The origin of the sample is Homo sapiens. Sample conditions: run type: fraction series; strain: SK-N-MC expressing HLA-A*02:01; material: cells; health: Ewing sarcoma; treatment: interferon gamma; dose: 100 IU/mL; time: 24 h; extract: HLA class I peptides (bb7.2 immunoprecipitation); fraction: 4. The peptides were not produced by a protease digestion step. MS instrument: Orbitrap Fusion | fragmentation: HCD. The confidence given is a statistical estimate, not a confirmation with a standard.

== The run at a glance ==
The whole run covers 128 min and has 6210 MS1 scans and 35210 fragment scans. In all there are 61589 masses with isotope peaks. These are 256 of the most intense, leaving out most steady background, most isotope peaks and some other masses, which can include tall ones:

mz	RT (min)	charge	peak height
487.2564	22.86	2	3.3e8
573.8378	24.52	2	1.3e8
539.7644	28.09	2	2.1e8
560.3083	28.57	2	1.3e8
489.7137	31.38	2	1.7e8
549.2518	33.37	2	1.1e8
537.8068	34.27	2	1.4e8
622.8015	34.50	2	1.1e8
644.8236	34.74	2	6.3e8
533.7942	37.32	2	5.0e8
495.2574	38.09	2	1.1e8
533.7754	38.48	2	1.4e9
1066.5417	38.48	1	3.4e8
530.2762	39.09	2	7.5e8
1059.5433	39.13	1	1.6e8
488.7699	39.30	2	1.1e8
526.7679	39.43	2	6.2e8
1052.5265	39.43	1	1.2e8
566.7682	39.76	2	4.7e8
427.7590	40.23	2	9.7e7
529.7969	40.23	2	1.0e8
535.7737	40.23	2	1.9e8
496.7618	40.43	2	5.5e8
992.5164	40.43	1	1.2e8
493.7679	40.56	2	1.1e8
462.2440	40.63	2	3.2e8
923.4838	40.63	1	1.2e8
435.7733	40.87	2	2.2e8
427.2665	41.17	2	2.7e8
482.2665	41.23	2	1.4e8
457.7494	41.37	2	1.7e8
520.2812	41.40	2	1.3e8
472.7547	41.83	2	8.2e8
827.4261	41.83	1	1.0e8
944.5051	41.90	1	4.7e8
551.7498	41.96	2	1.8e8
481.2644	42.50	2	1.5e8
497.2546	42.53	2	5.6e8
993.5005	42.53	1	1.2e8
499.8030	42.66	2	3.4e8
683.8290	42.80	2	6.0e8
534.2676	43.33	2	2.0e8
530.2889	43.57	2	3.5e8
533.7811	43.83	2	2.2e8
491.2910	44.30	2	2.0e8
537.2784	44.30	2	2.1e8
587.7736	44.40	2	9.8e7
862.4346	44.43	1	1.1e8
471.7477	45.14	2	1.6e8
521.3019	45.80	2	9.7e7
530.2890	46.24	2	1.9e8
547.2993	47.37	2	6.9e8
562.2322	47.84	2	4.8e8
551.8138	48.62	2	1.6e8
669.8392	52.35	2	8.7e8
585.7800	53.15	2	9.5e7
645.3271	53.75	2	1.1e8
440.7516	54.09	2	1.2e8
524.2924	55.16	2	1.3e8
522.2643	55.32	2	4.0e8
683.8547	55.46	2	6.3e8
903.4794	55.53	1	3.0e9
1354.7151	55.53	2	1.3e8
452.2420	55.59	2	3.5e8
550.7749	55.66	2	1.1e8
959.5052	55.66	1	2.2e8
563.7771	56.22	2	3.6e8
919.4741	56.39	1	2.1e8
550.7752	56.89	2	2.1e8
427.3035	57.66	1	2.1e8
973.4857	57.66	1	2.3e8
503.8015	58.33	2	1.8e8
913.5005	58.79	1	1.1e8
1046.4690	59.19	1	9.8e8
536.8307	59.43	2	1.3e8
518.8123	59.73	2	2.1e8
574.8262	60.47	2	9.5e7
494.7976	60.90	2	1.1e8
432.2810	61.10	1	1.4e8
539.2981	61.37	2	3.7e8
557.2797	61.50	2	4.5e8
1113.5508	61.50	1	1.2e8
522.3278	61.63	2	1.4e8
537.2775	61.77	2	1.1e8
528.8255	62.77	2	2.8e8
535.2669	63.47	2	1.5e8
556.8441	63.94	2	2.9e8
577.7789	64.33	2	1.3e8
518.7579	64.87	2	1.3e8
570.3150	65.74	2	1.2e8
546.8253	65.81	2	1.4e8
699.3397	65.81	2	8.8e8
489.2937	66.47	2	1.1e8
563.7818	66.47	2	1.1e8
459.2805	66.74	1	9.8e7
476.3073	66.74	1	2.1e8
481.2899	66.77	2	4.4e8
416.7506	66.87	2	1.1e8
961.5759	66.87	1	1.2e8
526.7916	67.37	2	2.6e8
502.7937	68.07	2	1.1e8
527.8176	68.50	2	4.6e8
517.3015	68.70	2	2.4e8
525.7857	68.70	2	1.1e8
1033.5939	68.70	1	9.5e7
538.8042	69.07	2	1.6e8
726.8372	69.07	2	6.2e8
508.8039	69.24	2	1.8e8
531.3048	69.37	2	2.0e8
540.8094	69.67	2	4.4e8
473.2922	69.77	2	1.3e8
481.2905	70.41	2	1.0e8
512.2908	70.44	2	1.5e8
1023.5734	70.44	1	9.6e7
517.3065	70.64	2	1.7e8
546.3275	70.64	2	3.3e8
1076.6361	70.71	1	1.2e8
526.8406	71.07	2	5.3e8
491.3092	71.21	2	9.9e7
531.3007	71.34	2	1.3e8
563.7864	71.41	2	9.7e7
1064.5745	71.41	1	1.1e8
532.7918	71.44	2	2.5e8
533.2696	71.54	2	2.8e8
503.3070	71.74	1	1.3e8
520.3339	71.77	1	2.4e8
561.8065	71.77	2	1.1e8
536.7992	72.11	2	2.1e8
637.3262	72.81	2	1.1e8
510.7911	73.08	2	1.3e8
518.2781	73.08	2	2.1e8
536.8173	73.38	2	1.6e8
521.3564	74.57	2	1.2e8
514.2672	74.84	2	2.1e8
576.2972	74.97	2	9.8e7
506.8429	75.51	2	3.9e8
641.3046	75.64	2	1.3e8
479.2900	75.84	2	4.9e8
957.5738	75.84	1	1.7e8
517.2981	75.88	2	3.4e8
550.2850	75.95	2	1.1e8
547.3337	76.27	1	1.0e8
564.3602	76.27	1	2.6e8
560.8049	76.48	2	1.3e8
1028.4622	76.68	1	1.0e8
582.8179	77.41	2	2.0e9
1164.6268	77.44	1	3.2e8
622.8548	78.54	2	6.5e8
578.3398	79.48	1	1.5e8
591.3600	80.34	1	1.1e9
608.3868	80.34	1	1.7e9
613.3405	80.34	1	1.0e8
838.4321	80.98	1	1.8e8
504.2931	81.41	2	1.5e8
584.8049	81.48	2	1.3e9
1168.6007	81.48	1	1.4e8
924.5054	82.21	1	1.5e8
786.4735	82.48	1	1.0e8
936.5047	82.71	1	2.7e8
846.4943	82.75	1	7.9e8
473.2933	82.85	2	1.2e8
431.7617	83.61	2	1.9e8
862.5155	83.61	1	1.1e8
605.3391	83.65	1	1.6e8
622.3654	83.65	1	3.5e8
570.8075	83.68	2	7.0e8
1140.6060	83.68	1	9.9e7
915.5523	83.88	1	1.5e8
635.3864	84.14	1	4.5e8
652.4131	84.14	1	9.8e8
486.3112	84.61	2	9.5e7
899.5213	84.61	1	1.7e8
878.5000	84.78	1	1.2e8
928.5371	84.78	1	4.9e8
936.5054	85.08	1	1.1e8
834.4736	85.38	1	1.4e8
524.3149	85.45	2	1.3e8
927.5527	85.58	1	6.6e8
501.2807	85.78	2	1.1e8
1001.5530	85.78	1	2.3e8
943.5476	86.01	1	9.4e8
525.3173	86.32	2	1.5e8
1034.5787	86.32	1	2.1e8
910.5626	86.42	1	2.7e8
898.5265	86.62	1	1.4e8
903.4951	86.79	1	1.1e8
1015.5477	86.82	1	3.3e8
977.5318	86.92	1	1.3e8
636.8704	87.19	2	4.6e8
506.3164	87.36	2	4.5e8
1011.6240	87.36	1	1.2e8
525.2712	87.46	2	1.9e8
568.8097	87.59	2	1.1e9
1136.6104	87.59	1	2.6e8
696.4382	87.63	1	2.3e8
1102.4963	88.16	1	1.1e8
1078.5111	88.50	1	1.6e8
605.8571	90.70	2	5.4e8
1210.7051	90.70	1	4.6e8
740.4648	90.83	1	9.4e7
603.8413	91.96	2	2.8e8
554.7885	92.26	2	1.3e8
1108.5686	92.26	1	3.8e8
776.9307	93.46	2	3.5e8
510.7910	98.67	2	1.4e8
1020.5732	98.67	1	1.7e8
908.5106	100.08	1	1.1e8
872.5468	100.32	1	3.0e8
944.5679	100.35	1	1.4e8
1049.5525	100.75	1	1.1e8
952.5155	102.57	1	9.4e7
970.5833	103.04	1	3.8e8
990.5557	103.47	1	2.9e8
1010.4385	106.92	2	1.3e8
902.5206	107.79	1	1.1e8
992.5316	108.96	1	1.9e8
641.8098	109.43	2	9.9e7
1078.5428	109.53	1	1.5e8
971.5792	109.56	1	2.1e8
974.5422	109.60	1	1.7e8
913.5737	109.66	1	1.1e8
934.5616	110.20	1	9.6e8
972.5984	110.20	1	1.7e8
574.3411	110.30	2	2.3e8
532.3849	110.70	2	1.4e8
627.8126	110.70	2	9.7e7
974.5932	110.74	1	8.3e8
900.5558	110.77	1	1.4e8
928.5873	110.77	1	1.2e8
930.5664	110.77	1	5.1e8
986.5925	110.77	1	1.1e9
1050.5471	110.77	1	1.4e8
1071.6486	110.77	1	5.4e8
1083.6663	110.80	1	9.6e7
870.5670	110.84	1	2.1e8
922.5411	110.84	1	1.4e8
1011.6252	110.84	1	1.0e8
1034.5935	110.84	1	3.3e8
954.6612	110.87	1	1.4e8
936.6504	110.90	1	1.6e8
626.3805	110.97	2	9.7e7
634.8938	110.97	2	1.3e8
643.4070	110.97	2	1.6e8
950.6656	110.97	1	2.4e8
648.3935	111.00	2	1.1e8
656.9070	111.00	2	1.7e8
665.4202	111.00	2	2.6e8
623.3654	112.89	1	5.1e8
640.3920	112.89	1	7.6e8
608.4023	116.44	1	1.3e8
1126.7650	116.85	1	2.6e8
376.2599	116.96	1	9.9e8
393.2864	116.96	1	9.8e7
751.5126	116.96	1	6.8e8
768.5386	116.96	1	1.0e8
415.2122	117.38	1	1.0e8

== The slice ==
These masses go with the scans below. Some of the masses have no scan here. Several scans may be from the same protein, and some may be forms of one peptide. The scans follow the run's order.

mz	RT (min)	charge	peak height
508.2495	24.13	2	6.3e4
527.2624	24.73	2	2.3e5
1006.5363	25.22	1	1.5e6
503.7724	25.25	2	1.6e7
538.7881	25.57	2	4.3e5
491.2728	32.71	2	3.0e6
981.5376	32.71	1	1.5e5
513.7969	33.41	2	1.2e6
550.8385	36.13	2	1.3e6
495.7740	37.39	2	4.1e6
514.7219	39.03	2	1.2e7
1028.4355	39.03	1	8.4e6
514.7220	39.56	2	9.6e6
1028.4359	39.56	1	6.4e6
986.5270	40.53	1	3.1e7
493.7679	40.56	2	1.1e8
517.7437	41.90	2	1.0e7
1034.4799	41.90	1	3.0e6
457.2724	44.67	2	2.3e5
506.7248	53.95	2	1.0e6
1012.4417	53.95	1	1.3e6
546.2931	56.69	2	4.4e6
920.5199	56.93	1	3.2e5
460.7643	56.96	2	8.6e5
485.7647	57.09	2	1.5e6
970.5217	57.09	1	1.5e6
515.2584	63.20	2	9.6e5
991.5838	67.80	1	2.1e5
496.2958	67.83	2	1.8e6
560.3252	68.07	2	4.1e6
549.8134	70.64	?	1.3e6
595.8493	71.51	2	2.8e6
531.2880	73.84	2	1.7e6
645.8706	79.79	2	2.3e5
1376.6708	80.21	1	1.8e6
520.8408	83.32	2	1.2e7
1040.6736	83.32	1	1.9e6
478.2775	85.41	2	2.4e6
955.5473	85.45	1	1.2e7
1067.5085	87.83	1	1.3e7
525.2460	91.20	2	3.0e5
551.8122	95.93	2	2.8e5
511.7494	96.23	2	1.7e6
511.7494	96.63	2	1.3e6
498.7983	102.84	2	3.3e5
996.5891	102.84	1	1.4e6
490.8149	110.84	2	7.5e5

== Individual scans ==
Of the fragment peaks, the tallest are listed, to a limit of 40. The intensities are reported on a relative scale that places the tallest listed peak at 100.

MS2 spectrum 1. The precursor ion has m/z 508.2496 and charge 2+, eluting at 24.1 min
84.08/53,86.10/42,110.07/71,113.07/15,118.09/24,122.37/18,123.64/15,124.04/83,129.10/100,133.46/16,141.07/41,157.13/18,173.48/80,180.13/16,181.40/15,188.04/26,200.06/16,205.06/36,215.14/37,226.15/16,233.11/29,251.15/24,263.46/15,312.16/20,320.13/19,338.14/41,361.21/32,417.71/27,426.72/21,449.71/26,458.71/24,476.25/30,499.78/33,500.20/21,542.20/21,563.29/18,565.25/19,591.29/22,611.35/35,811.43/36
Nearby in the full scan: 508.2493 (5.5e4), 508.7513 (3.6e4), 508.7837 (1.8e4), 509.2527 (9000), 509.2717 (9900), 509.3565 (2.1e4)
Rank 1: GM(ox)AEHLKDV (high)
Source protein: Transmembrane protein 208 (TMEM208, Q9BTX3)
Matched peaks:
84.08 imm(K-NH3)
86.10 imm(L/I)
110.07 imm(H)
118.09 y1
141.07 b2-CH4SO
205.06 b2
233.11 y2
320.13 internal AEH-H2O
338.14 internal AEH
361.21 y3
449.71 b8++
476.25 p-CH4SO++
542.20 b5
591.29 b6-CH4SO
611.35 y5
811.43 y7

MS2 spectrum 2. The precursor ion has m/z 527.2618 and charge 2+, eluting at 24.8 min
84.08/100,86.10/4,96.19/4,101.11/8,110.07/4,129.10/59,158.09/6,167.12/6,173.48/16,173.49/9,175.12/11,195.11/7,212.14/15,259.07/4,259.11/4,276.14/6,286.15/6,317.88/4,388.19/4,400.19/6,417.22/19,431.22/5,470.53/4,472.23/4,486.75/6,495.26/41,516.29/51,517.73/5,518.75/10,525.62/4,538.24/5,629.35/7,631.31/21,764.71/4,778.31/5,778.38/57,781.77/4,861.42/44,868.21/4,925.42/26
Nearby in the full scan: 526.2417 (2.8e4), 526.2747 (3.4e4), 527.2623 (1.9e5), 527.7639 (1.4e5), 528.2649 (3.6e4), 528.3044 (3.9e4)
Rank 1: KM(ox)FDVGGQR (high)
Source protein: Guanine nucleotide-binding protein G(i) subunit alpha-2 (GNAI2, P04899) (or a close relative)
Matched peaks:
84.08 imm(K-NH3)
101.11 a1
158.09 y1-NH3
175.12 y1
212.14 b2-CH4SO
259.11 b2-NH3
276.14 b2
286.15 y2-NH3
400.19 y4-NH3
417.22 y4
495.26 p-CH4SO++
516.29 y5
518.75 p-NH3++
538.24 b4
631.31 y6
778.38 y7
861.42 y8-CH4SO
925.42 y8

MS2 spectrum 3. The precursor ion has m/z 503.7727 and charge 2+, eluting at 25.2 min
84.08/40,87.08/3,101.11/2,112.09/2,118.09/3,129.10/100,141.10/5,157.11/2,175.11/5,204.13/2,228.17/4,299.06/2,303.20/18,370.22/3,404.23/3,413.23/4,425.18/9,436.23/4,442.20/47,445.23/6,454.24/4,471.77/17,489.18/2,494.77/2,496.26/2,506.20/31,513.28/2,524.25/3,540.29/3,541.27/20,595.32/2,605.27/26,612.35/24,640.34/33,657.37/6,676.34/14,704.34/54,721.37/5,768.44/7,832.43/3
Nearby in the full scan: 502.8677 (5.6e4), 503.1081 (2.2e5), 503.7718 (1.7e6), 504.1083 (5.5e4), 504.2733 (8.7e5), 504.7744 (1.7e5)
Rank 1: RM(ox)SDVVKGV (high)
Source protein: La-related protein 4 (LARP4, Q71RC2)
Matched peaks:
84.08 imm(K-NH3)
101.11 imm(K)
112.09 imm(R-NH3)
118.09 y1
175.11 y2
303.20 y3
436.23 b8-H2O++
442.20 b4-CH4SO
445.23 b8++
471.77 p-CH4SO++
489.18 b4-NH3
494.77 p-H2O++
506.20 b4
541.27 b5-CH4SO
605.27 b5
640.34 b6-CH4SO
676.34 a6
704.34 b6
768.44 b7-CH4SO
832.43 b7

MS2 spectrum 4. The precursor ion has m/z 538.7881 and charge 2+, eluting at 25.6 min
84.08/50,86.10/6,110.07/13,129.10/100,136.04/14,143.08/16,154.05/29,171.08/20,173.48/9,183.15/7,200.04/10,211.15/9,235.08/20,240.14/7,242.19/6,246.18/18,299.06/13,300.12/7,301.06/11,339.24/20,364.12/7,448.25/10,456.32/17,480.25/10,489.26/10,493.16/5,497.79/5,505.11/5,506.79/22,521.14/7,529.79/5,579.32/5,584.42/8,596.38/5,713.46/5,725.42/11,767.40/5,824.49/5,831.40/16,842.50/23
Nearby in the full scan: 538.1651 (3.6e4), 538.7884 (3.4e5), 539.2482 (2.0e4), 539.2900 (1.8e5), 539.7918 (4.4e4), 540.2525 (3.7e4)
Rank 1: SM(ox)EEKPLKV (high)
Source protein: Lysine-specific demethylase 5A (KDM5A, P29375)
Matched peaks:
84.08 imm(K-NH3)
86.10 imm(L/I)
171.08 b2-CH4SO
235.08 b2
246.18 y2
300.12 b3-CH4SO
339.24 internal KPL
364.12 b3
456.32 y4
480.25 b8++
493.16 b4
506.79 p-CH4SO++
529.79 p-H2O++
584.42 y5
713.46 y6
767.40 b7-CH4SO
824.49 y7-H2O
831.40 b7
842.50 y7

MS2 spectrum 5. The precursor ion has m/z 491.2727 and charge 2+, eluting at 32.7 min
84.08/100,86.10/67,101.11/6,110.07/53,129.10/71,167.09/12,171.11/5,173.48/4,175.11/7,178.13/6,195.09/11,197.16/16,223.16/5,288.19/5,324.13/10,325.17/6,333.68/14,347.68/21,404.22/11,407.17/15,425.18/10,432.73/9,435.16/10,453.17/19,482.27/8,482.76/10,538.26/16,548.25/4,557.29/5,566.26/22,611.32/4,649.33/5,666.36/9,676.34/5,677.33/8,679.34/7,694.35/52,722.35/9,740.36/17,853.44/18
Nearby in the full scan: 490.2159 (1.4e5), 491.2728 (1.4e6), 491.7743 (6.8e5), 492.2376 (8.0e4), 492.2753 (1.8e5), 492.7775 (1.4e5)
Rank 1: KIEEGHIGV (high)
Source protein: Erlin-2 (ERLIN2, O94905)
Matched peaks:
84.08 imm(K-NH3)
86.10 imm(L/I)
101.11 a1
110.07 imm(H)
167.09 internal GH-CO
171.11 internal IG
175.11 y2
195.09 internal GH
288.19 y3
324.13 internal EGH
347.68 b6++
404.22 b7++
432.73 b8++
453.17 internal EEGH
482.27 y5
482.76 p-NH3++
557.29 b5
611.32 y6
666.36 a6
676.34 b6-H2O
677.33 b6-NH3
694.35 b6
722.35 y7-H2O
740.36 y7
853.44 y8

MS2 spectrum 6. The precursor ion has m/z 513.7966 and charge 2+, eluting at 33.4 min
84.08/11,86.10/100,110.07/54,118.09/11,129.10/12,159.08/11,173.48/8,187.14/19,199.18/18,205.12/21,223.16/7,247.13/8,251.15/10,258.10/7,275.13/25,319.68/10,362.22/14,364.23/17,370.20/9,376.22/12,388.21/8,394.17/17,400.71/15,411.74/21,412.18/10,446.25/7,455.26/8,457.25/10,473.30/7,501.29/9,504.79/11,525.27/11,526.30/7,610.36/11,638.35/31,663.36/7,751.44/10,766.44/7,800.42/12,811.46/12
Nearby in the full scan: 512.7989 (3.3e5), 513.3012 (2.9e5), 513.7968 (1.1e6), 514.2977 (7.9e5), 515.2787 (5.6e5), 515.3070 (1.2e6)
Rank 1: ILHHHIASV (high)
Source protein: Phosphatidylinositol-3,5-bisphosphate 3-phosphatase MTMR6 (MTMR6, Q9Y217)
Matched peaks:
86.10 imm(L/I)
110.07 imm(H)
118.09 y1
159.08 internal AS
199.18 a2
205.12 y2
247.13 internal HH-CO
251.15 b4++
275.13 internal HH
319.68 b5++
364.23 b3
376.22 b6++
388.21 internal LHH
400.71 y7++
411.74 b7++
412.18 internal HHH
446.25 b8-H2O++
455.26 b8++
457.25 y8++
473.30 a4
501.29 b4
504.79 p-H2O++
525.27 internal LHHH
526.30 y5
610.36 a5
638.35 b5
663.36 y6
751.44 b6
800.42 y7

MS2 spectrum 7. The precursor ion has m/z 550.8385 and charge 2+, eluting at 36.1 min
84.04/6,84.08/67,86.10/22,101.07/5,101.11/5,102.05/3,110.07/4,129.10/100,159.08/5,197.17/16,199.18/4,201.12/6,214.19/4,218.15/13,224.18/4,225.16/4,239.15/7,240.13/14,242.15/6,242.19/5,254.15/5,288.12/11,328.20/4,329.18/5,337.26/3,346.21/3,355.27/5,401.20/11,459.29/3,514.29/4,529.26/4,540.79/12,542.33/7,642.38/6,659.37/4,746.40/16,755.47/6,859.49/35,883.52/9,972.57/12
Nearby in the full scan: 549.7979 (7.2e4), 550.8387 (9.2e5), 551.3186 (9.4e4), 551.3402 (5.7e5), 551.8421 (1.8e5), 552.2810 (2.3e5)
Rank 1: KIISAELQKA (high)
Source protein: Lysine-specific demethylase 5A (KDM5A, P29375)
Matched peaks:
84.04 imm(E-H2O)
84.08 imm(K-NH3)
86.10 imm(L/I)
101.07 imm(Q)
101.11 a1
102.05 imm(E)
201.12 y2-NH3
214.19 a2
218.15 y2
224.18 b2-H2O
225.16 b2-NH3
242.19 b2
288.12 internal SAE
328.20 y3-H2O
329.18 y3-NH3
337.26 b3-H2O
346.21 y3
355.27 b3
401.20 internal ISAE
459.29 y4
542.33 p-NH3++
642.38 b6
659.37 y6
746.40 y7
755.47 b7
859.49 y8
883.52 b8
972.57 y9

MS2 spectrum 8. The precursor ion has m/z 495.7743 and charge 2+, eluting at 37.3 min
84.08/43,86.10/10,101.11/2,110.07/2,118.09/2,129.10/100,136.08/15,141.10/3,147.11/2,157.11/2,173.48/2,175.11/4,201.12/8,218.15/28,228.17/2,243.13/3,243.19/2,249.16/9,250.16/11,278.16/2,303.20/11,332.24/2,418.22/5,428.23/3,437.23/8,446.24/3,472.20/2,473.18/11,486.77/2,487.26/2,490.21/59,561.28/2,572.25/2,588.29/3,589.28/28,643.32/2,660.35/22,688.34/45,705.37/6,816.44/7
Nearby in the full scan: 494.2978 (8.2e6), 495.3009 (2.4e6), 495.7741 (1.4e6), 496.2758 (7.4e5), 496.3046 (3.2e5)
Compared with scan 3, the neutral mass is about 16.00 Da lighter. Recurring here: scan 3's y1, y2 and y3. Shifted by that mass, divided by the ion's charge: that scan's b4 to 490.21, b5 to 589.28, b6 to 688.34, b7 to 816.44, b8++ to 437.23.
Rank 1: RMSDVVKGV (high)
Source protein: La-related protein 4 (LARP4, Q71RC2)
Matched peaks:
84.08 imm(K-NH3)
101.11 imm(K)
118.09 y1
175.11 y2
303.20 y3
428.23 b8-H2O++
437.23 b8++
472.20 b4-H2O
473.18 b4-NH3
486.77 p-H2O++
487.26 p-NH3++
490.21 b4
561.28 a5
572.25 b5-NH3
589.28 b5
660.35 a6
688.34 b6
816.44 b7

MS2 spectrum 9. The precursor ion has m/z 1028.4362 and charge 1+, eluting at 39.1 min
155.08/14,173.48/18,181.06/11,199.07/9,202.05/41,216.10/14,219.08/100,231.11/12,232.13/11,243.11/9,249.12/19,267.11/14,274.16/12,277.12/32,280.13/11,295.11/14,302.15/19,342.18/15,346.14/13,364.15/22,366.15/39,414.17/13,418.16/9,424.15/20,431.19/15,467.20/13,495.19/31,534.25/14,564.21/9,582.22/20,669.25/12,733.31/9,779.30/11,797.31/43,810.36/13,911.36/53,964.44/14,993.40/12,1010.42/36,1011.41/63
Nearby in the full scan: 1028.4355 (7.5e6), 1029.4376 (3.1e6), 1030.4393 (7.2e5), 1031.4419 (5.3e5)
Rank 1: AM(ox)FESSQNV (high)
Source protein: Exportin-4 (XPO4, Q9C0E2)
Matched peaks:
155.08 b2-CH4SO
216.10 internal SQ
219.08 b2
232.13 y2
243.11 internal QN
249.12 internal FE-CO
267.11 internal M(ox)F-CO
277.12 internal FE
295.11 internal M(ox)F
302.15 b3-CH4SO
342.18 y3-H2O
346.14 internal FES-H2O
364.15 internal FES
366.15 b3
424.15 internal M(ox)FE
431.19 b4-CH4SO
467.20 a4
495.19 b4
534.25 y5
564.21 b5-H2O
582.22 b5
669.25 b6
733.31 b7-CH4SO
779.30 b7-H2O
797.31 b7
810.36 y7
911.36 b8
964.44 p-CH4SO
1010.42 p-H2O
1011.41 p-NH3

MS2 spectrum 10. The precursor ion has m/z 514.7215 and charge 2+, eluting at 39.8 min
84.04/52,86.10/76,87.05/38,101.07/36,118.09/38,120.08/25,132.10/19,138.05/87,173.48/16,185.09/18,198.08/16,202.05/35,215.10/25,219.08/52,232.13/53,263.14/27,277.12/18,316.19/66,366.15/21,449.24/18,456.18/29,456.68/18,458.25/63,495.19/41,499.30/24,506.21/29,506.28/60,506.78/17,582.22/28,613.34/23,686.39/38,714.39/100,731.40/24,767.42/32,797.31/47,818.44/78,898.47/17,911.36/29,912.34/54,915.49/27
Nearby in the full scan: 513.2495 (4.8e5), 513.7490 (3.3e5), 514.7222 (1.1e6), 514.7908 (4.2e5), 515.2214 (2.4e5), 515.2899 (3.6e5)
Same neutral mass as scan 9, in a different charge state. Recurring here: that scan's b2, b3, b4, b5, b7, b8 and y2.
Rank 1: AM(ox)FESSQNV (high)
Source protein: Exportin-4 (XPO4, Q9C0E2)
Matched peaks:
84.04 imm(E-H2O)
87.05 imm(N)
101.07 imm(Q)
118.09 y1
120.08 imm(F)
215.10 y2-NH3
219.08 b2
232.13 y2
366.15 b3
495.19 b4
506.21 p-NH3++
582.22 b5
797.31 b7
911.36 b8

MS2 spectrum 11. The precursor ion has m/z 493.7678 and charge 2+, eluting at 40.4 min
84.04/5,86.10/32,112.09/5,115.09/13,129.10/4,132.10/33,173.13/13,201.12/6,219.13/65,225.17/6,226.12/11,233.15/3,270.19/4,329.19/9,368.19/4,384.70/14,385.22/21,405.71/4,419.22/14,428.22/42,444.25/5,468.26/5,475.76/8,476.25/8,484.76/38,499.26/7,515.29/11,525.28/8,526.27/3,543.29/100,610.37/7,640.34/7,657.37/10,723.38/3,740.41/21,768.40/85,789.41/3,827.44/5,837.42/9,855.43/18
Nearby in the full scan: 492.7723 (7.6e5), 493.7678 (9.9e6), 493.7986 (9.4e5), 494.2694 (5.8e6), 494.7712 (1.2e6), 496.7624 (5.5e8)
Rank 1: RLDTGPQSL (high)
Source protein: General transcription factor IIF subunit 1 (GTF2F1, P35269)
Matched peaks:
84.04 imm(Q-NH3)
86.10 imm(L/I)
112.09 imm(R-NH3)
132.10 y1
201.12 y2-H2O
219.13 y2
226.12 internal PQ
270.19 b2
368.19 b3-NH3
384.70 b7++
385.22 b3
419.22 b8-H2O++
428.22 b8++
444.25 y4
468.26 b4-H2O
484.76 p-H2O++
515.29 a5
525.28 b5-H2O
526.27 b5-NH3
543.29 b5
640.34 b6
740.41 a7
768.40 b7
827.44 a8
837.42 b8-H2O
855.43 b8

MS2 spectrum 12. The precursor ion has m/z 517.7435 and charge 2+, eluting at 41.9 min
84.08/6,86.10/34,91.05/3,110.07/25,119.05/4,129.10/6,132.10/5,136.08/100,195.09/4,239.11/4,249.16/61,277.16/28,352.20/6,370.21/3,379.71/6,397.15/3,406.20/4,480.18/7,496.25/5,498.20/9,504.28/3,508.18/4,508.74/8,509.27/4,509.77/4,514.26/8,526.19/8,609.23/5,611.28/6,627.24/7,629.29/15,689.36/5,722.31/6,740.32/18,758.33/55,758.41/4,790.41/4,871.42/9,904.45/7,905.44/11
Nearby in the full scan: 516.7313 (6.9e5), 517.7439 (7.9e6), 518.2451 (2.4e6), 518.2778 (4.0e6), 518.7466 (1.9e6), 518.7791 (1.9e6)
Rank 1: YLEDSGHTL (high)
Source protein: Peroxiredoxin-4 (PRDX4, Q13162)
Matched peaks:
86.10 imm(L/I)
110.07 imm(H)
132.10 y1
136.08 imm(Y)
195.09 internal GH
239.11 internal HT
249.16 a2
277.16 b2
352.20 y3-H2O
370.21 y3
397.15 internal DSGH
406.20 b3
496.25 y5-H2O
508.74 p-H2O++
514.26 y5
611.28 y6-H2O
629.29 y6
740.32 y7-H2O
758.33 y7
871.42 y8
Probable co-eluting peptide: KVFEGQTNI [z=2] - b4 504.28, b6 689.36, b7 790.41, b8 904.45

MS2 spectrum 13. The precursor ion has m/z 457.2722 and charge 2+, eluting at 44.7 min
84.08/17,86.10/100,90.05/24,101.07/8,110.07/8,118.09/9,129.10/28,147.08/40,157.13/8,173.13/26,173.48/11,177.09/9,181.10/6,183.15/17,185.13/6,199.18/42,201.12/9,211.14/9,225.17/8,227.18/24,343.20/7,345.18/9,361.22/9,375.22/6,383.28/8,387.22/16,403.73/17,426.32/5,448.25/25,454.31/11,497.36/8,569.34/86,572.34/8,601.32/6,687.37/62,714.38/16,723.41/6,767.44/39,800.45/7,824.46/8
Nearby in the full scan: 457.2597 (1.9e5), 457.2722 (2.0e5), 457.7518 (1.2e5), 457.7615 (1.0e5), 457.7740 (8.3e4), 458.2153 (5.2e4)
Rank 1: LLDGKPISA (high)
Source protein: ABC-type oligopeptide transporter ABCB9 (ABCB9, Q9NP78)
Matched peaks:
84.08 imm(K-NH3)
86.10 imm(L/I)
90.05 y1
177.09 y2
199.18 a2
227.18 b2
387.22 y4
572.34 y6
687.37 y7
800.45 y8
Probable co-eluting peptide: RLLADPTGA [z=2] - y2 147.08, y4 345.18, b3 383.28, b4 454.31, b5 569.34, b7 767.44, b8 824.46

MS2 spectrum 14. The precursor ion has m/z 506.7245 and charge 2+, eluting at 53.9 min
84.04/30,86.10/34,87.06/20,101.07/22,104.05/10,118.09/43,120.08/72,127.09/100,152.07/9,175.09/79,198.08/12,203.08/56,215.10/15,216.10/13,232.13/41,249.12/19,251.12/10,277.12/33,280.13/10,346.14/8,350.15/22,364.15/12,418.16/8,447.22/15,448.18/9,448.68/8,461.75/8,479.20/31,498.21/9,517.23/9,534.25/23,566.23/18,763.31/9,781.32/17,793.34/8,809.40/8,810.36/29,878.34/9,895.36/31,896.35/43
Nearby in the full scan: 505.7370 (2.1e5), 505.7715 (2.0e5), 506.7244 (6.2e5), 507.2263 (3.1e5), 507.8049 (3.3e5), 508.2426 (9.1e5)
Relative to scan 10, this peptide measures about 15.99 Da lighter. Shared peaks include scan 10's y1 and y2. Shifted by that mass: that scan's b2 to 203.08, b3 to 350.15, b4 to 479.20, b5 to 566.23, b7 to 781.32.
Rank 1: AMFESSQNV (high)
Source protein: Exportin-4 (XPO4, Q9C0E2)
Matched peaks:
84.04 imm(E-H2O)
87.06 imm(N)
101.07 imm(Q)
104.05 imm(M)
118.09 y1
120.08 imm(F)
175.09 a2
203.08 b2
215.10 y2-NH3
216.10 internal SQ
232.13 y2
249.12 internal FE-CO
277.12 internal FE
346.14 internal FES-H2O
350.15 b3
364.15 internal FES
447.22 y4
479.20 b4
498.21 p-NH3++
517.23 y5-NH3
534.25 y5
566.23 b5
763.31 b7-H2O
781.32 b7
793.34 y7-NH3
810.36 y7
878.34 b8-NH3
895.36 b8

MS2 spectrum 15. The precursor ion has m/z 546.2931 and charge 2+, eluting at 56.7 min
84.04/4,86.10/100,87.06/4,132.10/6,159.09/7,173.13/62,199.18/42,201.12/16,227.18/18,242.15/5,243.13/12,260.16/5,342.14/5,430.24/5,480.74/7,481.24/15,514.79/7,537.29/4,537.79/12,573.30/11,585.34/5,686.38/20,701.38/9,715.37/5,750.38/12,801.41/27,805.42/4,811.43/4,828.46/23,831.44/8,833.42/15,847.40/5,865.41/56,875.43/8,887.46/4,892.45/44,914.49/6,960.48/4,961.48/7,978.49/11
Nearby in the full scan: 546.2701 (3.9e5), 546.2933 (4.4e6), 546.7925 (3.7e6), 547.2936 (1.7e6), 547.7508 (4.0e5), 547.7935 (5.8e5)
Rank 1: LLDSRVM(ox)EL (high)
Source protein: Exportin-4 (XPO4, Q9C0E2)
Matched peaks:
84.04 imm(E-H2O)
86.10 imm(L/I)
132.10 y1
199.18 a2
227.18 b2
243.13 y2-H2O
480.74 b8++
537.29 p-H2O++
585.34 b5
750.38 y6
801.41 y7-CH4SO
831.44 b7
847.40 y7-H2O
865.41 y7
914.49 y8-CH4SO
960.48 b8
978.49 y8
Probable co-eluting peptide: SLSERIM(ox)QL [z=2] - b2 201.12, y2 260.16, b5 573.30, b6 686.38, y6 805.42, b7 833.42, y7 892.45, b8 961.48

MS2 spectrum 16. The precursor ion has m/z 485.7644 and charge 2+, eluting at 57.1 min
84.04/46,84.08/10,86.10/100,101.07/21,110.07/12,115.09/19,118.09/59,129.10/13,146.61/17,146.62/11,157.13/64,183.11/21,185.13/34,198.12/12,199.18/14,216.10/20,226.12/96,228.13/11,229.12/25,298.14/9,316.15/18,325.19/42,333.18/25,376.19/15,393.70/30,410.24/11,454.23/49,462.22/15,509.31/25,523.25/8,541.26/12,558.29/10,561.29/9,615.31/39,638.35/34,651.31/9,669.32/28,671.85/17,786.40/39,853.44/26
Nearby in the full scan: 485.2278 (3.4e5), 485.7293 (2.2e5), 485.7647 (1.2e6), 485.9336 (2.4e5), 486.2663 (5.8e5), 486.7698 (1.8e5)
Rank 1: ALPQVESQV (high)
Source protein: Lysine-specific demethylase 5A (KDM5A, P29375)
Matched peaks:
84.04 imm(E-H2O)
86.10 imm(L/I)
101.07 imm(Q)
118.09 y1
157.13 a2
185.13 b2
198.12 internal PQ-CO
216.10 internal SQ
226.12 internal PQ
228.13 y2-H2O
229.12 y2-NH3
316.15 y3-NH3
325.19 internal PQV
333.18 y3
410.24 b4
454.23 internal PQVE
462.22 y4
509.31 b5
541.26 internal PQVES
561.29 y5
638.35 b6
669.32 internal PQVESQ
786.40 y7
853.44 b8

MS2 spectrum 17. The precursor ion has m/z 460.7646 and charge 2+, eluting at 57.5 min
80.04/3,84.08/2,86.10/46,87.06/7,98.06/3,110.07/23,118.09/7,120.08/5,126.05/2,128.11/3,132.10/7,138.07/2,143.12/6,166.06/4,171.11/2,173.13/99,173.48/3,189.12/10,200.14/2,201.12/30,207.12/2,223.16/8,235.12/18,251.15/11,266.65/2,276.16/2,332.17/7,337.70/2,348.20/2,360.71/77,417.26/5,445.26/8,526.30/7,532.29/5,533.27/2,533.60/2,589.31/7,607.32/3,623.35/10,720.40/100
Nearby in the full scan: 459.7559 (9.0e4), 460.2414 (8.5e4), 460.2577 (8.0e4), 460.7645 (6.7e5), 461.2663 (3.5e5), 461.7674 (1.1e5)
Rank 1: SLPPHLSGI (high)
Source protein: Tetratricopeptide repeat protein 14 (TTC14, Q96N46)
Matched peaks:
86.10 imm(L/I)
110.07 imm(H)
132.10 y1
171.11 y2-H2O
173.13 a2
189.12 y2
201.12 b2
207.12 internal PH-CO
223.16 internal HL-CO
235.12 internal PH
251.15 internal HL
266.65 b5++
276.16 y3
332.17 internal PPH
348.20 internal PHL
360.71 y7++
445.26 internal LPPH
526.30 y5
532.29 b5
589.31 internal PPHLSG
623.35 y6
720.40 y7

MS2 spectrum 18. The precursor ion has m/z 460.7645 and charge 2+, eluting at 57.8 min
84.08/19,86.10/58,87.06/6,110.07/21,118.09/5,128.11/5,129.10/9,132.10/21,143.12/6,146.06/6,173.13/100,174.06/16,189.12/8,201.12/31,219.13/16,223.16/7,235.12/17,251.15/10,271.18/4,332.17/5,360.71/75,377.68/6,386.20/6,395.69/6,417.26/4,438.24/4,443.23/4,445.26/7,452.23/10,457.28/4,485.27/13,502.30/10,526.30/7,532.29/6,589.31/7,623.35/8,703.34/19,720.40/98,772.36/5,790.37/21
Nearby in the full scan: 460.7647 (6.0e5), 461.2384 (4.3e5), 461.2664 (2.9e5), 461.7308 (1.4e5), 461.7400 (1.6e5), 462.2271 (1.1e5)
The same precursor as scan 17 and at about the same time. Recurring here: scan 17's b2, b5, y1, y2, y5, y6, y7 and y7++.
Rank 1: SLPPHLSGI (high)
Source protein: Tetratricopeptide repeat protein 14 (TTC14, Q96N46)
Matched peaks:
86.10 imm(L/I)
110.07 imm(H)
132.10 y1
173.13 a2
189.12 y2
201.12 b2
223.16 internal HL-CO
235.12 internal PH
251.15 internal HL
332.17 internal PPH
360.71 y7++
445.26 internal LPPH
526.30 y5
532.29 b5
589.31 internal PPHLSG
623.35 y6
720.40 y7

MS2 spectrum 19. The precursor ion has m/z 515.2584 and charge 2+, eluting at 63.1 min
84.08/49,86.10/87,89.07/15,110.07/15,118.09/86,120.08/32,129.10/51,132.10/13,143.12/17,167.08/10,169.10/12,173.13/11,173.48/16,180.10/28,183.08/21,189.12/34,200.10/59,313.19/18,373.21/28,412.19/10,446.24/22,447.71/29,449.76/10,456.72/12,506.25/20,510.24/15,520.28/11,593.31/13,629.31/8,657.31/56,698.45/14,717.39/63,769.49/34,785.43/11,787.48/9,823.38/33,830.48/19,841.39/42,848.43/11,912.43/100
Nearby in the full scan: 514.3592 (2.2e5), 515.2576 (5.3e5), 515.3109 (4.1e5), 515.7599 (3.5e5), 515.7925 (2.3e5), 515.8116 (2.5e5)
Rank 1: KSFM(ox)FPSAV (high)
Source protein: Zinc finger BED domain-containing protein 6 (ZBED6, P86452)
Matched peaks:
84.08 imm(K-NH3)
118.09 y1
120.08 imm(F)
189.12 y2
373.21 y4
412.19 b7-H2O++
446.24 b4-CH4SO
447.71 b8-H2O++
456.72 b8++
506.25 p-H2O++
510.24 b4
520.28 y5
593.31 b5-CH4SO
629.31 a5
657.31 b5
823.38 b7-H2O
841.39 b7
848.43 b8-CH4SO
912.43 b8

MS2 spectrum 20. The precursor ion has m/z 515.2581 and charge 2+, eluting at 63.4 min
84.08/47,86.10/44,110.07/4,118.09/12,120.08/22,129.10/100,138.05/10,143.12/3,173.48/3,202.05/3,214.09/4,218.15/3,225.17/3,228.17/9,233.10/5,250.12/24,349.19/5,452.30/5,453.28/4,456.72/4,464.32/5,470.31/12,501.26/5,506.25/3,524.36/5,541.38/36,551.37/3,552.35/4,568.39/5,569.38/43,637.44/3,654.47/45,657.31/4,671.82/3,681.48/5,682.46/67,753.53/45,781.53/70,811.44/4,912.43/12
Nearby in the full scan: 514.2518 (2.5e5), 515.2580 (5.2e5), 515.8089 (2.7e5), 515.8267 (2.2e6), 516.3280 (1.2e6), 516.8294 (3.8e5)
Same precursor as scan 19 and at about the same time. The peaks in common include that scan's b5, b8, b8++ and y1.
Rank 1: KSFM(ox)FPSAV (fairly high)
Source protein: Zinc finger BED domain-containing protein 6 (ZBED6, P86452)
Matched peaks:
84.08 imm(K-NH3)
118.09 y1
120.08 imm(F)
456.72 b8++
506.25 p-H2O++
657.31 b5
912.43 b8

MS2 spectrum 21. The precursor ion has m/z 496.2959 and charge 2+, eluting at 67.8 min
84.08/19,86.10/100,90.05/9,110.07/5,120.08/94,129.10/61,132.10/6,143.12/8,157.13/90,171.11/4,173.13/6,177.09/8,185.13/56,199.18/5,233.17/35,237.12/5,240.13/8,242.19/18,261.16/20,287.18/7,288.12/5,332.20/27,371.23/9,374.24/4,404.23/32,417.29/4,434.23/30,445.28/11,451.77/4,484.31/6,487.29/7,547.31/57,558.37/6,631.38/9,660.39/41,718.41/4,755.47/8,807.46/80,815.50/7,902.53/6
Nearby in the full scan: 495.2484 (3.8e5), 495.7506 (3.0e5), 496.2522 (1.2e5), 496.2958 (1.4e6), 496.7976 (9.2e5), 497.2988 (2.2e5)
Rank 1: ALFILKESA (high)
Source protein: Zinc transporter 6 (SLC30A6, Q6NXT4)
Matched peaks:
84.08 imm(K-NH3)
86.10 imm(L/I)
90.05 y1
120.08 imm(F)
157.13 a2
177.09 y2
185.13 b2
233.17 internal LF-CO
242.19 internal LK
261.16 internal LF
288.12 y3-H2O
332.20 b3
371.23 internal LKE
374.24 internal LFI
404.23 y7++
417.29 a4
434.23 y4
445.28 b4
451.77 b8++
484.31 internal ILKE
487.29 p-H2O++
547.31 y5
558.37 b5
660.39 y6
807.46 y7
815.50 b7
902.53 b8

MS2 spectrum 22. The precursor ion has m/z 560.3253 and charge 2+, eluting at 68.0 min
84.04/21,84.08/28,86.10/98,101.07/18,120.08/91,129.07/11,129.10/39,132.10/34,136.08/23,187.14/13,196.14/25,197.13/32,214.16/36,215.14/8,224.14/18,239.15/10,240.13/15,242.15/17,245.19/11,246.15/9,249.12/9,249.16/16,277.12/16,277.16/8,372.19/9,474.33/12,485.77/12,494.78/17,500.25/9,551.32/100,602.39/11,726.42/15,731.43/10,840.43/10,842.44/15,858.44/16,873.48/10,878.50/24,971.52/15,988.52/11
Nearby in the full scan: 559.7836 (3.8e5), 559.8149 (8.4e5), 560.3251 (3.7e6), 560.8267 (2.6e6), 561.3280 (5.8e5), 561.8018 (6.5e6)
Rank 1: QLFEQKTLL (high)
Source protein: Intersectin-2 (ITSN2, Q9NZM3)
Matched peaks:
84.04 imm(E-H2O)
84.08 imm(K-NH3)
86.10 imm(L/I)
101.07 a1
120.08 imm(F)
132.10 y1
187.14 internal TL-CO
197.13 internal TL-H2O
214.16 a2
215.14 internal TL
224.14 b2-H2O
242.15 b2
245.19 y2
249.12 internal FE-CO
277.12 internal FE
372.19 b3-NH3
474.33 y4
485.77 b8-H2O++
494.78 b8++
500.25 b4-H2O
551.32 p-H2O++
602.39 y5
731.43 y6
858.44 b7-NH3
878.50 y7
971.52 b8-NH3

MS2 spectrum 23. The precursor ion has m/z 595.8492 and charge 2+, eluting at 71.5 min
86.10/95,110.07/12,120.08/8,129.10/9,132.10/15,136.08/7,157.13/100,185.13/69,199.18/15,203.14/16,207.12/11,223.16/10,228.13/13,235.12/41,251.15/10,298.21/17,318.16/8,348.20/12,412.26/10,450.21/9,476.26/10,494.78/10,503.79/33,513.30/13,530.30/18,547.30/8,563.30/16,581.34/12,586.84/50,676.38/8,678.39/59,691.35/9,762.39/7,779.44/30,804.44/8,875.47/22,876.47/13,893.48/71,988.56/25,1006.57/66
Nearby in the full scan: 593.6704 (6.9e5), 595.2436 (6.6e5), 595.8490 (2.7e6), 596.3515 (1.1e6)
Rank 1: ALLNTPHIQAL (high)
Source protein: Protein PALS1 (PALS1, Q8N3R9)
Matched peaks:
86.10 imm(L/I)
110.07 imm(H)
132.10 y1
157.13 a2
185.13 b2
203.14 y2
207.12 internal PH-CO
223.16 internal HI-CO
228.13 internal LN
235.12 internal PH
251.15 internal HI
298.21 b3
348.20 internal PHI
412.26 b4
450.21 internal NTPH
476.26 internal PHIQ
494.78 b9++
503.79 y9++
513.30 b5
530.30 b10++
547.30 internal PHIQA
581.34 y5
586.84 p-H2O++
678.39 y6
779.44 y7
875.47 y8-H2O
876.47 y8-NH3
893.48 y8
988.56 b9
1006.57 y9

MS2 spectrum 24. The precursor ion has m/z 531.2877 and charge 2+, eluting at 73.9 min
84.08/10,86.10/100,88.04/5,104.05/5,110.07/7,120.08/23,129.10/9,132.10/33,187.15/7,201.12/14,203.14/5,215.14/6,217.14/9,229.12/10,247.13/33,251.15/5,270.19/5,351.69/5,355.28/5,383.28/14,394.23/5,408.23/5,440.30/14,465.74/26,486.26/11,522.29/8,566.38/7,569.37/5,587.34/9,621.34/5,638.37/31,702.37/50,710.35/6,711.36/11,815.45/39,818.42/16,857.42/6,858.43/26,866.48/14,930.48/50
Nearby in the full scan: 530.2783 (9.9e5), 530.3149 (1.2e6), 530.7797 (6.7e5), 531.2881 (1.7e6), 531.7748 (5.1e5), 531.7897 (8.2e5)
Rank 1: RLLGM(ox)DLDL (high)
Source protein: E3 ubiquitin-protein ligase TRIM65 (TRIM65, Q6PJ69)
Matched peaks:
86.10 imm(L/I)
88.04 imm(D)
104.05 imm(M)
132.10 y1
229.12 y2-H2O
247.13 y2
270.19 b2
351.69 b6++
355.28 a3
383.28 b3
408.23 b7++
440.30 b4
465.74 b8++
522.29 p-H2O++
587.34 b5
638.37 b6-CH4SO
702.37 b6
815.45 b7
866.48 b8-CH4SO
930.48 b8

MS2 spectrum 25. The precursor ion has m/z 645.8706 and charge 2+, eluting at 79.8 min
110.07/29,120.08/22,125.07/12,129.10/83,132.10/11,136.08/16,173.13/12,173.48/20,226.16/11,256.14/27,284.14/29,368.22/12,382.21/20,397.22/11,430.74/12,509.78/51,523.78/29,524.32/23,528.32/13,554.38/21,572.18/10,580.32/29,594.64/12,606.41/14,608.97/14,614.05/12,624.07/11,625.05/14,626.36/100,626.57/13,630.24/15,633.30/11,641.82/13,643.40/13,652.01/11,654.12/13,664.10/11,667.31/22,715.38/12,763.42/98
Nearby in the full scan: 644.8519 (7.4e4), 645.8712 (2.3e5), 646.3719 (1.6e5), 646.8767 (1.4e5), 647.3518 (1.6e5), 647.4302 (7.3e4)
Rank 1: no peptide assigned

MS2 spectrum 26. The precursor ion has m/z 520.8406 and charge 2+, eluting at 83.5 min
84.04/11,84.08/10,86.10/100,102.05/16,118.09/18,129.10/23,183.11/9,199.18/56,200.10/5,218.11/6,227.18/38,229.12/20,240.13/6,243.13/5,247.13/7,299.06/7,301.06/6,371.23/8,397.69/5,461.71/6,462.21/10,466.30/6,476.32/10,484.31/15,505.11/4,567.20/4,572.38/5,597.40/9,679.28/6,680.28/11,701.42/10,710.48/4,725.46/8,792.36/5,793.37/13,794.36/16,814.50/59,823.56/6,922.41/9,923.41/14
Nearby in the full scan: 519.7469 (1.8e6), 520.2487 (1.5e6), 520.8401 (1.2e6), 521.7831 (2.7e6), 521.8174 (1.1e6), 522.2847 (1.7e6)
Rank 1: LILEKILQA (high)
Source protein: LIM domain-containing protein ajuba (AJUBA, Q96IF1)
Matched peaks:
84.04 imm(E-H2O)
84.08 imm(K-NH3)
86.10 imm(L/I)
102.05 imm(E)
199.18 a2
200.10 y2-H2O
218.11 y2
227.18 b2
243.13 internal LE
371.23 internal LEK
476.32 b8++
484.31 internal ILEK
572.38 y5
597.40 b5
701.42 y6
710.48 b6
814.50 y7
823.56 b7

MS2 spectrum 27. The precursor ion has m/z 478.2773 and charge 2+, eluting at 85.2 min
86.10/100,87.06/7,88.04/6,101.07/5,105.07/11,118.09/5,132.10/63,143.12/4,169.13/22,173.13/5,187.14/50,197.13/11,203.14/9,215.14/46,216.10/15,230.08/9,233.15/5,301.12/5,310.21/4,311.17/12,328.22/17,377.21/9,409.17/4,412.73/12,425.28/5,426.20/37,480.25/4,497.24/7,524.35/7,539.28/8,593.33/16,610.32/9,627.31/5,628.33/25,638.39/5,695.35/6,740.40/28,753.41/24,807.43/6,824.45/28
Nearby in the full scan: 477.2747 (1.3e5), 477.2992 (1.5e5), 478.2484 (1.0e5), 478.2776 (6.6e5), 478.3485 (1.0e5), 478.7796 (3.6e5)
Rank 1: TLLPVNDAL (high)
Source protein: Phosphatidylinositol-3,5-bisphosphate 3-phosphatase MTMR6 (MTMR6, Q9Y217)
Matched peaks:
86.10 imm(L/I)
87.06 imm(N)
88.04 imm(D)
132.10 y1
187.14 a2
197.13 b2-H2O
203.14 y2
215.14 b2
230.08 internal ND
301.12 internal NDA
310.21 b3-H2O
311.17 internal PVN
328.22 b3
425.28 b4
426.20 internal PVND
497.24 internal PVNDA
524.35 b5
610.32 y6-H2O
628.33 y6
638.39 b6
753.41 b7
807.43 b8-NH3
824.45 b8

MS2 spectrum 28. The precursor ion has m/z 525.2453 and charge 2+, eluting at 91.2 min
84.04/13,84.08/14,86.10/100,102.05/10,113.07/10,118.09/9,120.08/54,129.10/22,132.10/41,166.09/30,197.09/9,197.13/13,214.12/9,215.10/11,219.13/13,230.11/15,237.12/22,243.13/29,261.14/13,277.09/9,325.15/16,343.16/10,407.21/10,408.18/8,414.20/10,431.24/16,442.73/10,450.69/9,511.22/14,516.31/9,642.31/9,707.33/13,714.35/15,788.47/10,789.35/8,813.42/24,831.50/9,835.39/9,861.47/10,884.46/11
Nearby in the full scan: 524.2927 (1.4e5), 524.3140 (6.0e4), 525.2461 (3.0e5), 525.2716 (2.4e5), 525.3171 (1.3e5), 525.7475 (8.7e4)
Rank 1: (ac)-ATQADLM(ox)EL (high)
Source protein: Catenin beta-1 (CTNNB1, P35222)
Matched peaks:
84.04 imm(E-H2O)
86.10 imm(L/I)
102.05 imm(E)
132.10 y1
197.09 b2-H2O
215.10 b2
230.11 internal TQ
243.13 y2-H2O
261.14 y2
277.09 internal M(ox)E
325.15 b3-H2O
343.16 b3
408.18 y3
414.20 b4
511.22 b5-H2O
642.31 b6
707.33 y6
789.35 b7
835.39 y7

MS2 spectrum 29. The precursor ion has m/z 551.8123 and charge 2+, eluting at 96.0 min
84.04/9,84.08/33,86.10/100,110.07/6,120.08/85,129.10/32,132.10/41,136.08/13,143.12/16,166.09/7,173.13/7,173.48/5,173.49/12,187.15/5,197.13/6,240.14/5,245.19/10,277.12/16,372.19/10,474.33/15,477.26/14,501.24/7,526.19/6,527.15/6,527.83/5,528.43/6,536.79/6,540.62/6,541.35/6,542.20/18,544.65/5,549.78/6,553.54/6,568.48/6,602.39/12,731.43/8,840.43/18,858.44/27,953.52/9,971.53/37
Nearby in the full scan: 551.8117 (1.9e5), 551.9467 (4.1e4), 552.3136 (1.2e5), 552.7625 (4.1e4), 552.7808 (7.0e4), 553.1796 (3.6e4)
Relative to scan 22, the neutral mass is about 17.03 Da lighter. Recurring here: that scan's y1, y2, y4, y5 and y6.
Rank 1: (pyro)-QLFEQKTLL (high)
Source protein: Intersectin-2 (ITSN2, Q9NZM3)
Matched peaks:
84.04 a1
84.08 imm(K-NH3)
86.10 imm(L/I)
120.08 imm(F)
132.10 y1
197.13 a2
245.19 y2
277.12 internal FE
372.19 b3
474.33 y4
477.26 b8-H2O++
501.24 b4
602.39 y5
731.43 y6
840.43 b7-H2O
858.44 b7
953.52 b8-H2O
971.53 b8

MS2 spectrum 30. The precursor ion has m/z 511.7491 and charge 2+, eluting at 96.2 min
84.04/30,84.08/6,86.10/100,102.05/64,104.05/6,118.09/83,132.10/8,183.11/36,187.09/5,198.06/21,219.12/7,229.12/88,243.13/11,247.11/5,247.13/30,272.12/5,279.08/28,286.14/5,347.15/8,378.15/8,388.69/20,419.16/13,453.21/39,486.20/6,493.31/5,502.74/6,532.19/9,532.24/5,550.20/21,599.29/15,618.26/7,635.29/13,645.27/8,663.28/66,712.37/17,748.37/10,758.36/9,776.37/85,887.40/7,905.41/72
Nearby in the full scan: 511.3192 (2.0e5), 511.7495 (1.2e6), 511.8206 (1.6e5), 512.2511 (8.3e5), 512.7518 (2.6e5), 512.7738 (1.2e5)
Rank 1: M(ox)MVGDLLEV (medium) or MM(ox)VGDLLEV (very low)
Source protein: Lysine-specific demethylase 5A (KDM5A, P29375)
Matched peaks under the best match:
84.04 imm(E-H2O)
86.10 imm(L/I)
102.05 imm(E)
104.05 imm(M)
118.09 y1
229.12 y2-H2O
243.13 internal LE
247.13 y2
272.12 internal VGD
279.08 b2
286.14 internal GDL
378.15 b3
486.20 b5-CH4SO
502.74 p-H2O++
532.19 b5-H2O
550.20 b5
599.29 b6-CH4SO
635.29 a6
645.27 b6-H2O
663.28 b6
712.37 b7-CH4SO
748.37 a7
758.36 b7-H2O
776.37 b7
887.40 b8-H2O
905.41 b8

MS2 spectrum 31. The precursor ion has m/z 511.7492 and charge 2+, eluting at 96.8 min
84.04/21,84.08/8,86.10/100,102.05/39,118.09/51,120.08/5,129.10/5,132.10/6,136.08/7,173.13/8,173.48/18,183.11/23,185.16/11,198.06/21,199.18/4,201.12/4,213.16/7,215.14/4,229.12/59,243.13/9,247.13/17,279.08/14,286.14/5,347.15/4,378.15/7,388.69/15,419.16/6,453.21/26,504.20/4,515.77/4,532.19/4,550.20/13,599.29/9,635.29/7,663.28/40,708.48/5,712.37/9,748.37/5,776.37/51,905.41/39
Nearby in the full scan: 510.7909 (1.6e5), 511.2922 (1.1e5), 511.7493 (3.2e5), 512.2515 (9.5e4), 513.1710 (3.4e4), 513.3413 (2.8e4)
Rank 1: M(ox)MVGDLLEV (low) or MM(ox)VGDLLEV (low)
Source protein: Lysine-specific demethylase 5A (KDM5A, P29375)
Matched peaks under the best match:
84.04 imm(E-H2O)
86.10 imm(L/I)
102.05 imm(E)
118.09 y1
215.14 internal LE-CO
229.12 y2-H2O
243.13 internal LE
247.13 y2
279.08 b2
286.14 internal GDL
378.15 b3
532.19 b5-H2O
550.20 b5
599.29 b6-CH4SO
635.29 a6
663.28 b6
712.37 b7-CH4SO
748.37 a7
776.37 b7
905.41 b8

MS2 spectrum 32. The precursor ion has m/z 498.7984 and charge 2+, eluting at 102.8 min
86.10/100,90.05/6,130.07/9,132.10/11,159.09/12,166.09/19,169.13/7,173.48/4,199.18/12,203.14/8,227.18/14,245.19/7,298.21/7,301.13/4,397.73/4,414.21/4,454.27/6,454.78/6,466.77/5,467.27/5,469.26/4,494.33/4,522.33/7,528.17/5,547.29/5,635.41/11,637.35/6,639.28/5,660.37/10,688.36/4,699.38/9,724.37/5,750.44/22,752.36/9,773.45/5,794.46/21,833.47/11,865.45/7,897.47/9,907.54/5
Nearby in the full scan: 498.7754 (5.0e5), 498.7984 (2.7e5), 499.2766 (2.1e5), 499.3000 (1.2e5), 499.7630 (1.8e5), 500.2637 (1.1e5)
Rank 1: LLAPVGGWLA (high)
Source protein: Solute carrier family 15 member 3 (SLC15A3, Q8IY34)
Matched peaks:
86.10 imm(L/I)
90.05 y1
159.09 imm(W)
199.18 a2
203.14 y2
227.18 b2
298.21 b3
301.13 internal GGW
414.21 internal GGWL
494.33 b5
699.38 y7
794.46 b8
907.54 b9

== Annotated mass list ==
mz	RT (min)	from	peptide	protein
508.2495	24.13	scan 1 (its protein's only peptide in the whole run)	GM(ox)AEHLKDV	TMEM208 (rests on one peptide)
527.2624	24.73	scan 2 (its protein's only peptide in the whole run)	KM(ox)FDVGGQR	GNAI2 (or a close relative) (rests on one peptide)
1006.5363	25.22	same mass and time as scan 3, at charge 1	RM(ox)SDVVKGV	LARP4
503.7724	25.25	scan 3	RM(ox)SDVVKGV	LARP4
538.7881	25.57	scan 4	SM(ox)EEKPLKV	KDM5A
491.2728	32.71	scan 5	KIEEGHIGV	ERLIN2
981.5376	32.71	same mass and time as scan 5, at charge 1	KIEEGHIGV	ERLIN2
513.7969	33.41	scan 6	ILHHHIASV	MTMR6
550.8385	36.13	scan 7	KIISAELQKA	KDM5A
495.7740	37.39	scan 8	RMSDVVKGV	LARP4
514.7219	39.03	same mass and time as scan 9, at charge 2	AM(ox)FESSQNV	XPO4
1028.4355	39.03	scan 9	AM(ox)FESSQNV	XPO4
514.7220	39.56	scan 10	AM(ox)FESSQNV	XPO4
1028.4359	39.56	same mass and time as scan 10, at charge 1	AM(ox)FESSQNV	XPO4
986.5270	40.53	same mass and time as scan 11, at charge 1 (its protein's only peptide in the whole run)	RLDTGPQSL	GTF2F1 (rests on one peptide)
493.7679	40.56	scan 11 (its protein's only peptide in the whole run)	RLDTGPQSL	GTF2F1 (rests on one peptide)
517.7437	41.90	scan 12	YLEDSGHTL	PRDX4
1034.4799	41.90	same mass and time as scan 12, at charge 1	YLEDSGHTL	PRDX4
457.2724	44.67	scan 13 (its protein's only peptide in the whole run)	LLDGKPISA	ABCB9 (rests on one peptide)
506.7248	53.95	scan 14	AMFESSQNV	XPO4
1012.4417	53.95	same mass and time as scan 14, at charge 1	AMFESSQNV	XPO4
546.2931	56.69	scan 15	LLDSRVM(ox)EL	XPO4
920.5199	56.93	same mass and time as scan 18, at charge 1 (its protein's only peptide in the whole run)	SLPPHLSGI	TTC14 (rests on one peptide)
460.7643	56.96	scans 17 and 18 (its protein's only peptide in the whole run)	SLPPHLSGI	TTC14 (rests on one peptide)
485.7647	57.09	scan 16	ALPQVESQV	KDM5A
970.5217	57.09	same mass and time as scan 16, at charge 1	ALPQVESQV	KDM5A
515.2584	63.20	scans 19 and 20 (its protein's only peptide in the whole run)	KSFM(ox)FPSAV	ZBED6 (rests on one peptide)
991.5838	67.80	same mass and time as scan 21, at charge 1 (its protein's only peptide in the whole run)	ALFILKESA	SLC30A6 (rests on one peptide)
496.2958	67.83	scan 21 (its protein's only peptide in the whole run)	ALFILKESA	SLC30A6 (rests on one peptide)
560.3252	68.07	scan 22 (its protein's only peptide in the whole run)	QLFEQKTLL	ITSN2 (rests on one peptide)
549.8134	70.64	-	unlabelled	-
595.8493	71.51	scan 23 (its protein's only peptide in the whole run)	ALLNTPHIQAL	PALS1 (rests on one peptide)
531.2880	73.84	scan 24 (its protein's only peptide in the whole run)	RLLGM(ox)DLDL	TRIM65 (rests on one peptide)
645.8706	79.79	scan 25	unlabelled	-
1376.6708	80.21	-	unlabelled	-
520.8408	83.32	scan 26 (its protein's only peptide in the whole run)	LILEKILQA	AJUBA (rests on one peptide)
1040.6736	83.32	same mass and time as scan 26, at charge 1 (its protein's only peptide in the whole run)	LILEKILQA	AJUBA (rests on one peptide)
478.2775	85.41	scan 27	TLLPVNDAL	MTMR6
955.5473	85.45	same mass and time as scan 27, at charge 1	TLLPVNDAL	MTMR6
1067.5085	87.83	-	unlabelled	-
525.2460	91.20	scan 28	(ac)-ATQADLM(ox)EL	CTNNB1
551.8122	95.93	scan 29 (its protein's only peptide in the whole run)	(pyro)-QLFEQKTLL	ITSN2 (rests on one peptide)
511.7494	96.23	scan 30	M(ox)MVGDLLEV (site uncertain)	KDM5A
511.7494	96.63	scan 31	M(ox)MVGDLLEV (site uncertain)	KDM5A
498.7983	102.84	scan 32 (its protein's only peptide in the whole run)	LLAPVGGWLA	SLC15A3 (rests on one peptide)
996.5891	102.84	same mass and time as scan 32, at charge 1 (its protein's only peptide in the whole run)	LLAPVGGWLA	SLC15A3 (rests on one peptide)
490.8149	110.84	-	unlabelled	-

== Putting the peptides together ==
- Scans 4, 7, 16, 30 and 31: 4 peptides of Lysine-specific demethylase 5A (KDM5A, P29375). These scans cover residues 1039-1047, 1294-1303, 1449-1457 and 1488-1496 of its 1690 residues.
- Scans 6 and 27: 2 peptides of Phosphatidylinositol-3,5-bisphosphate 3-phosphatase MTMR6 (MTMR6, Q9Y217). These scans cover residues 48-56 and 574-582 of its 621 residues.
- Scans 9, 10, 14 and 15: 2 peptides of Exportin-4 (XPO4, Q9C0E2). These scans cover residues 249-257 and 269-277 of its 1151 residues.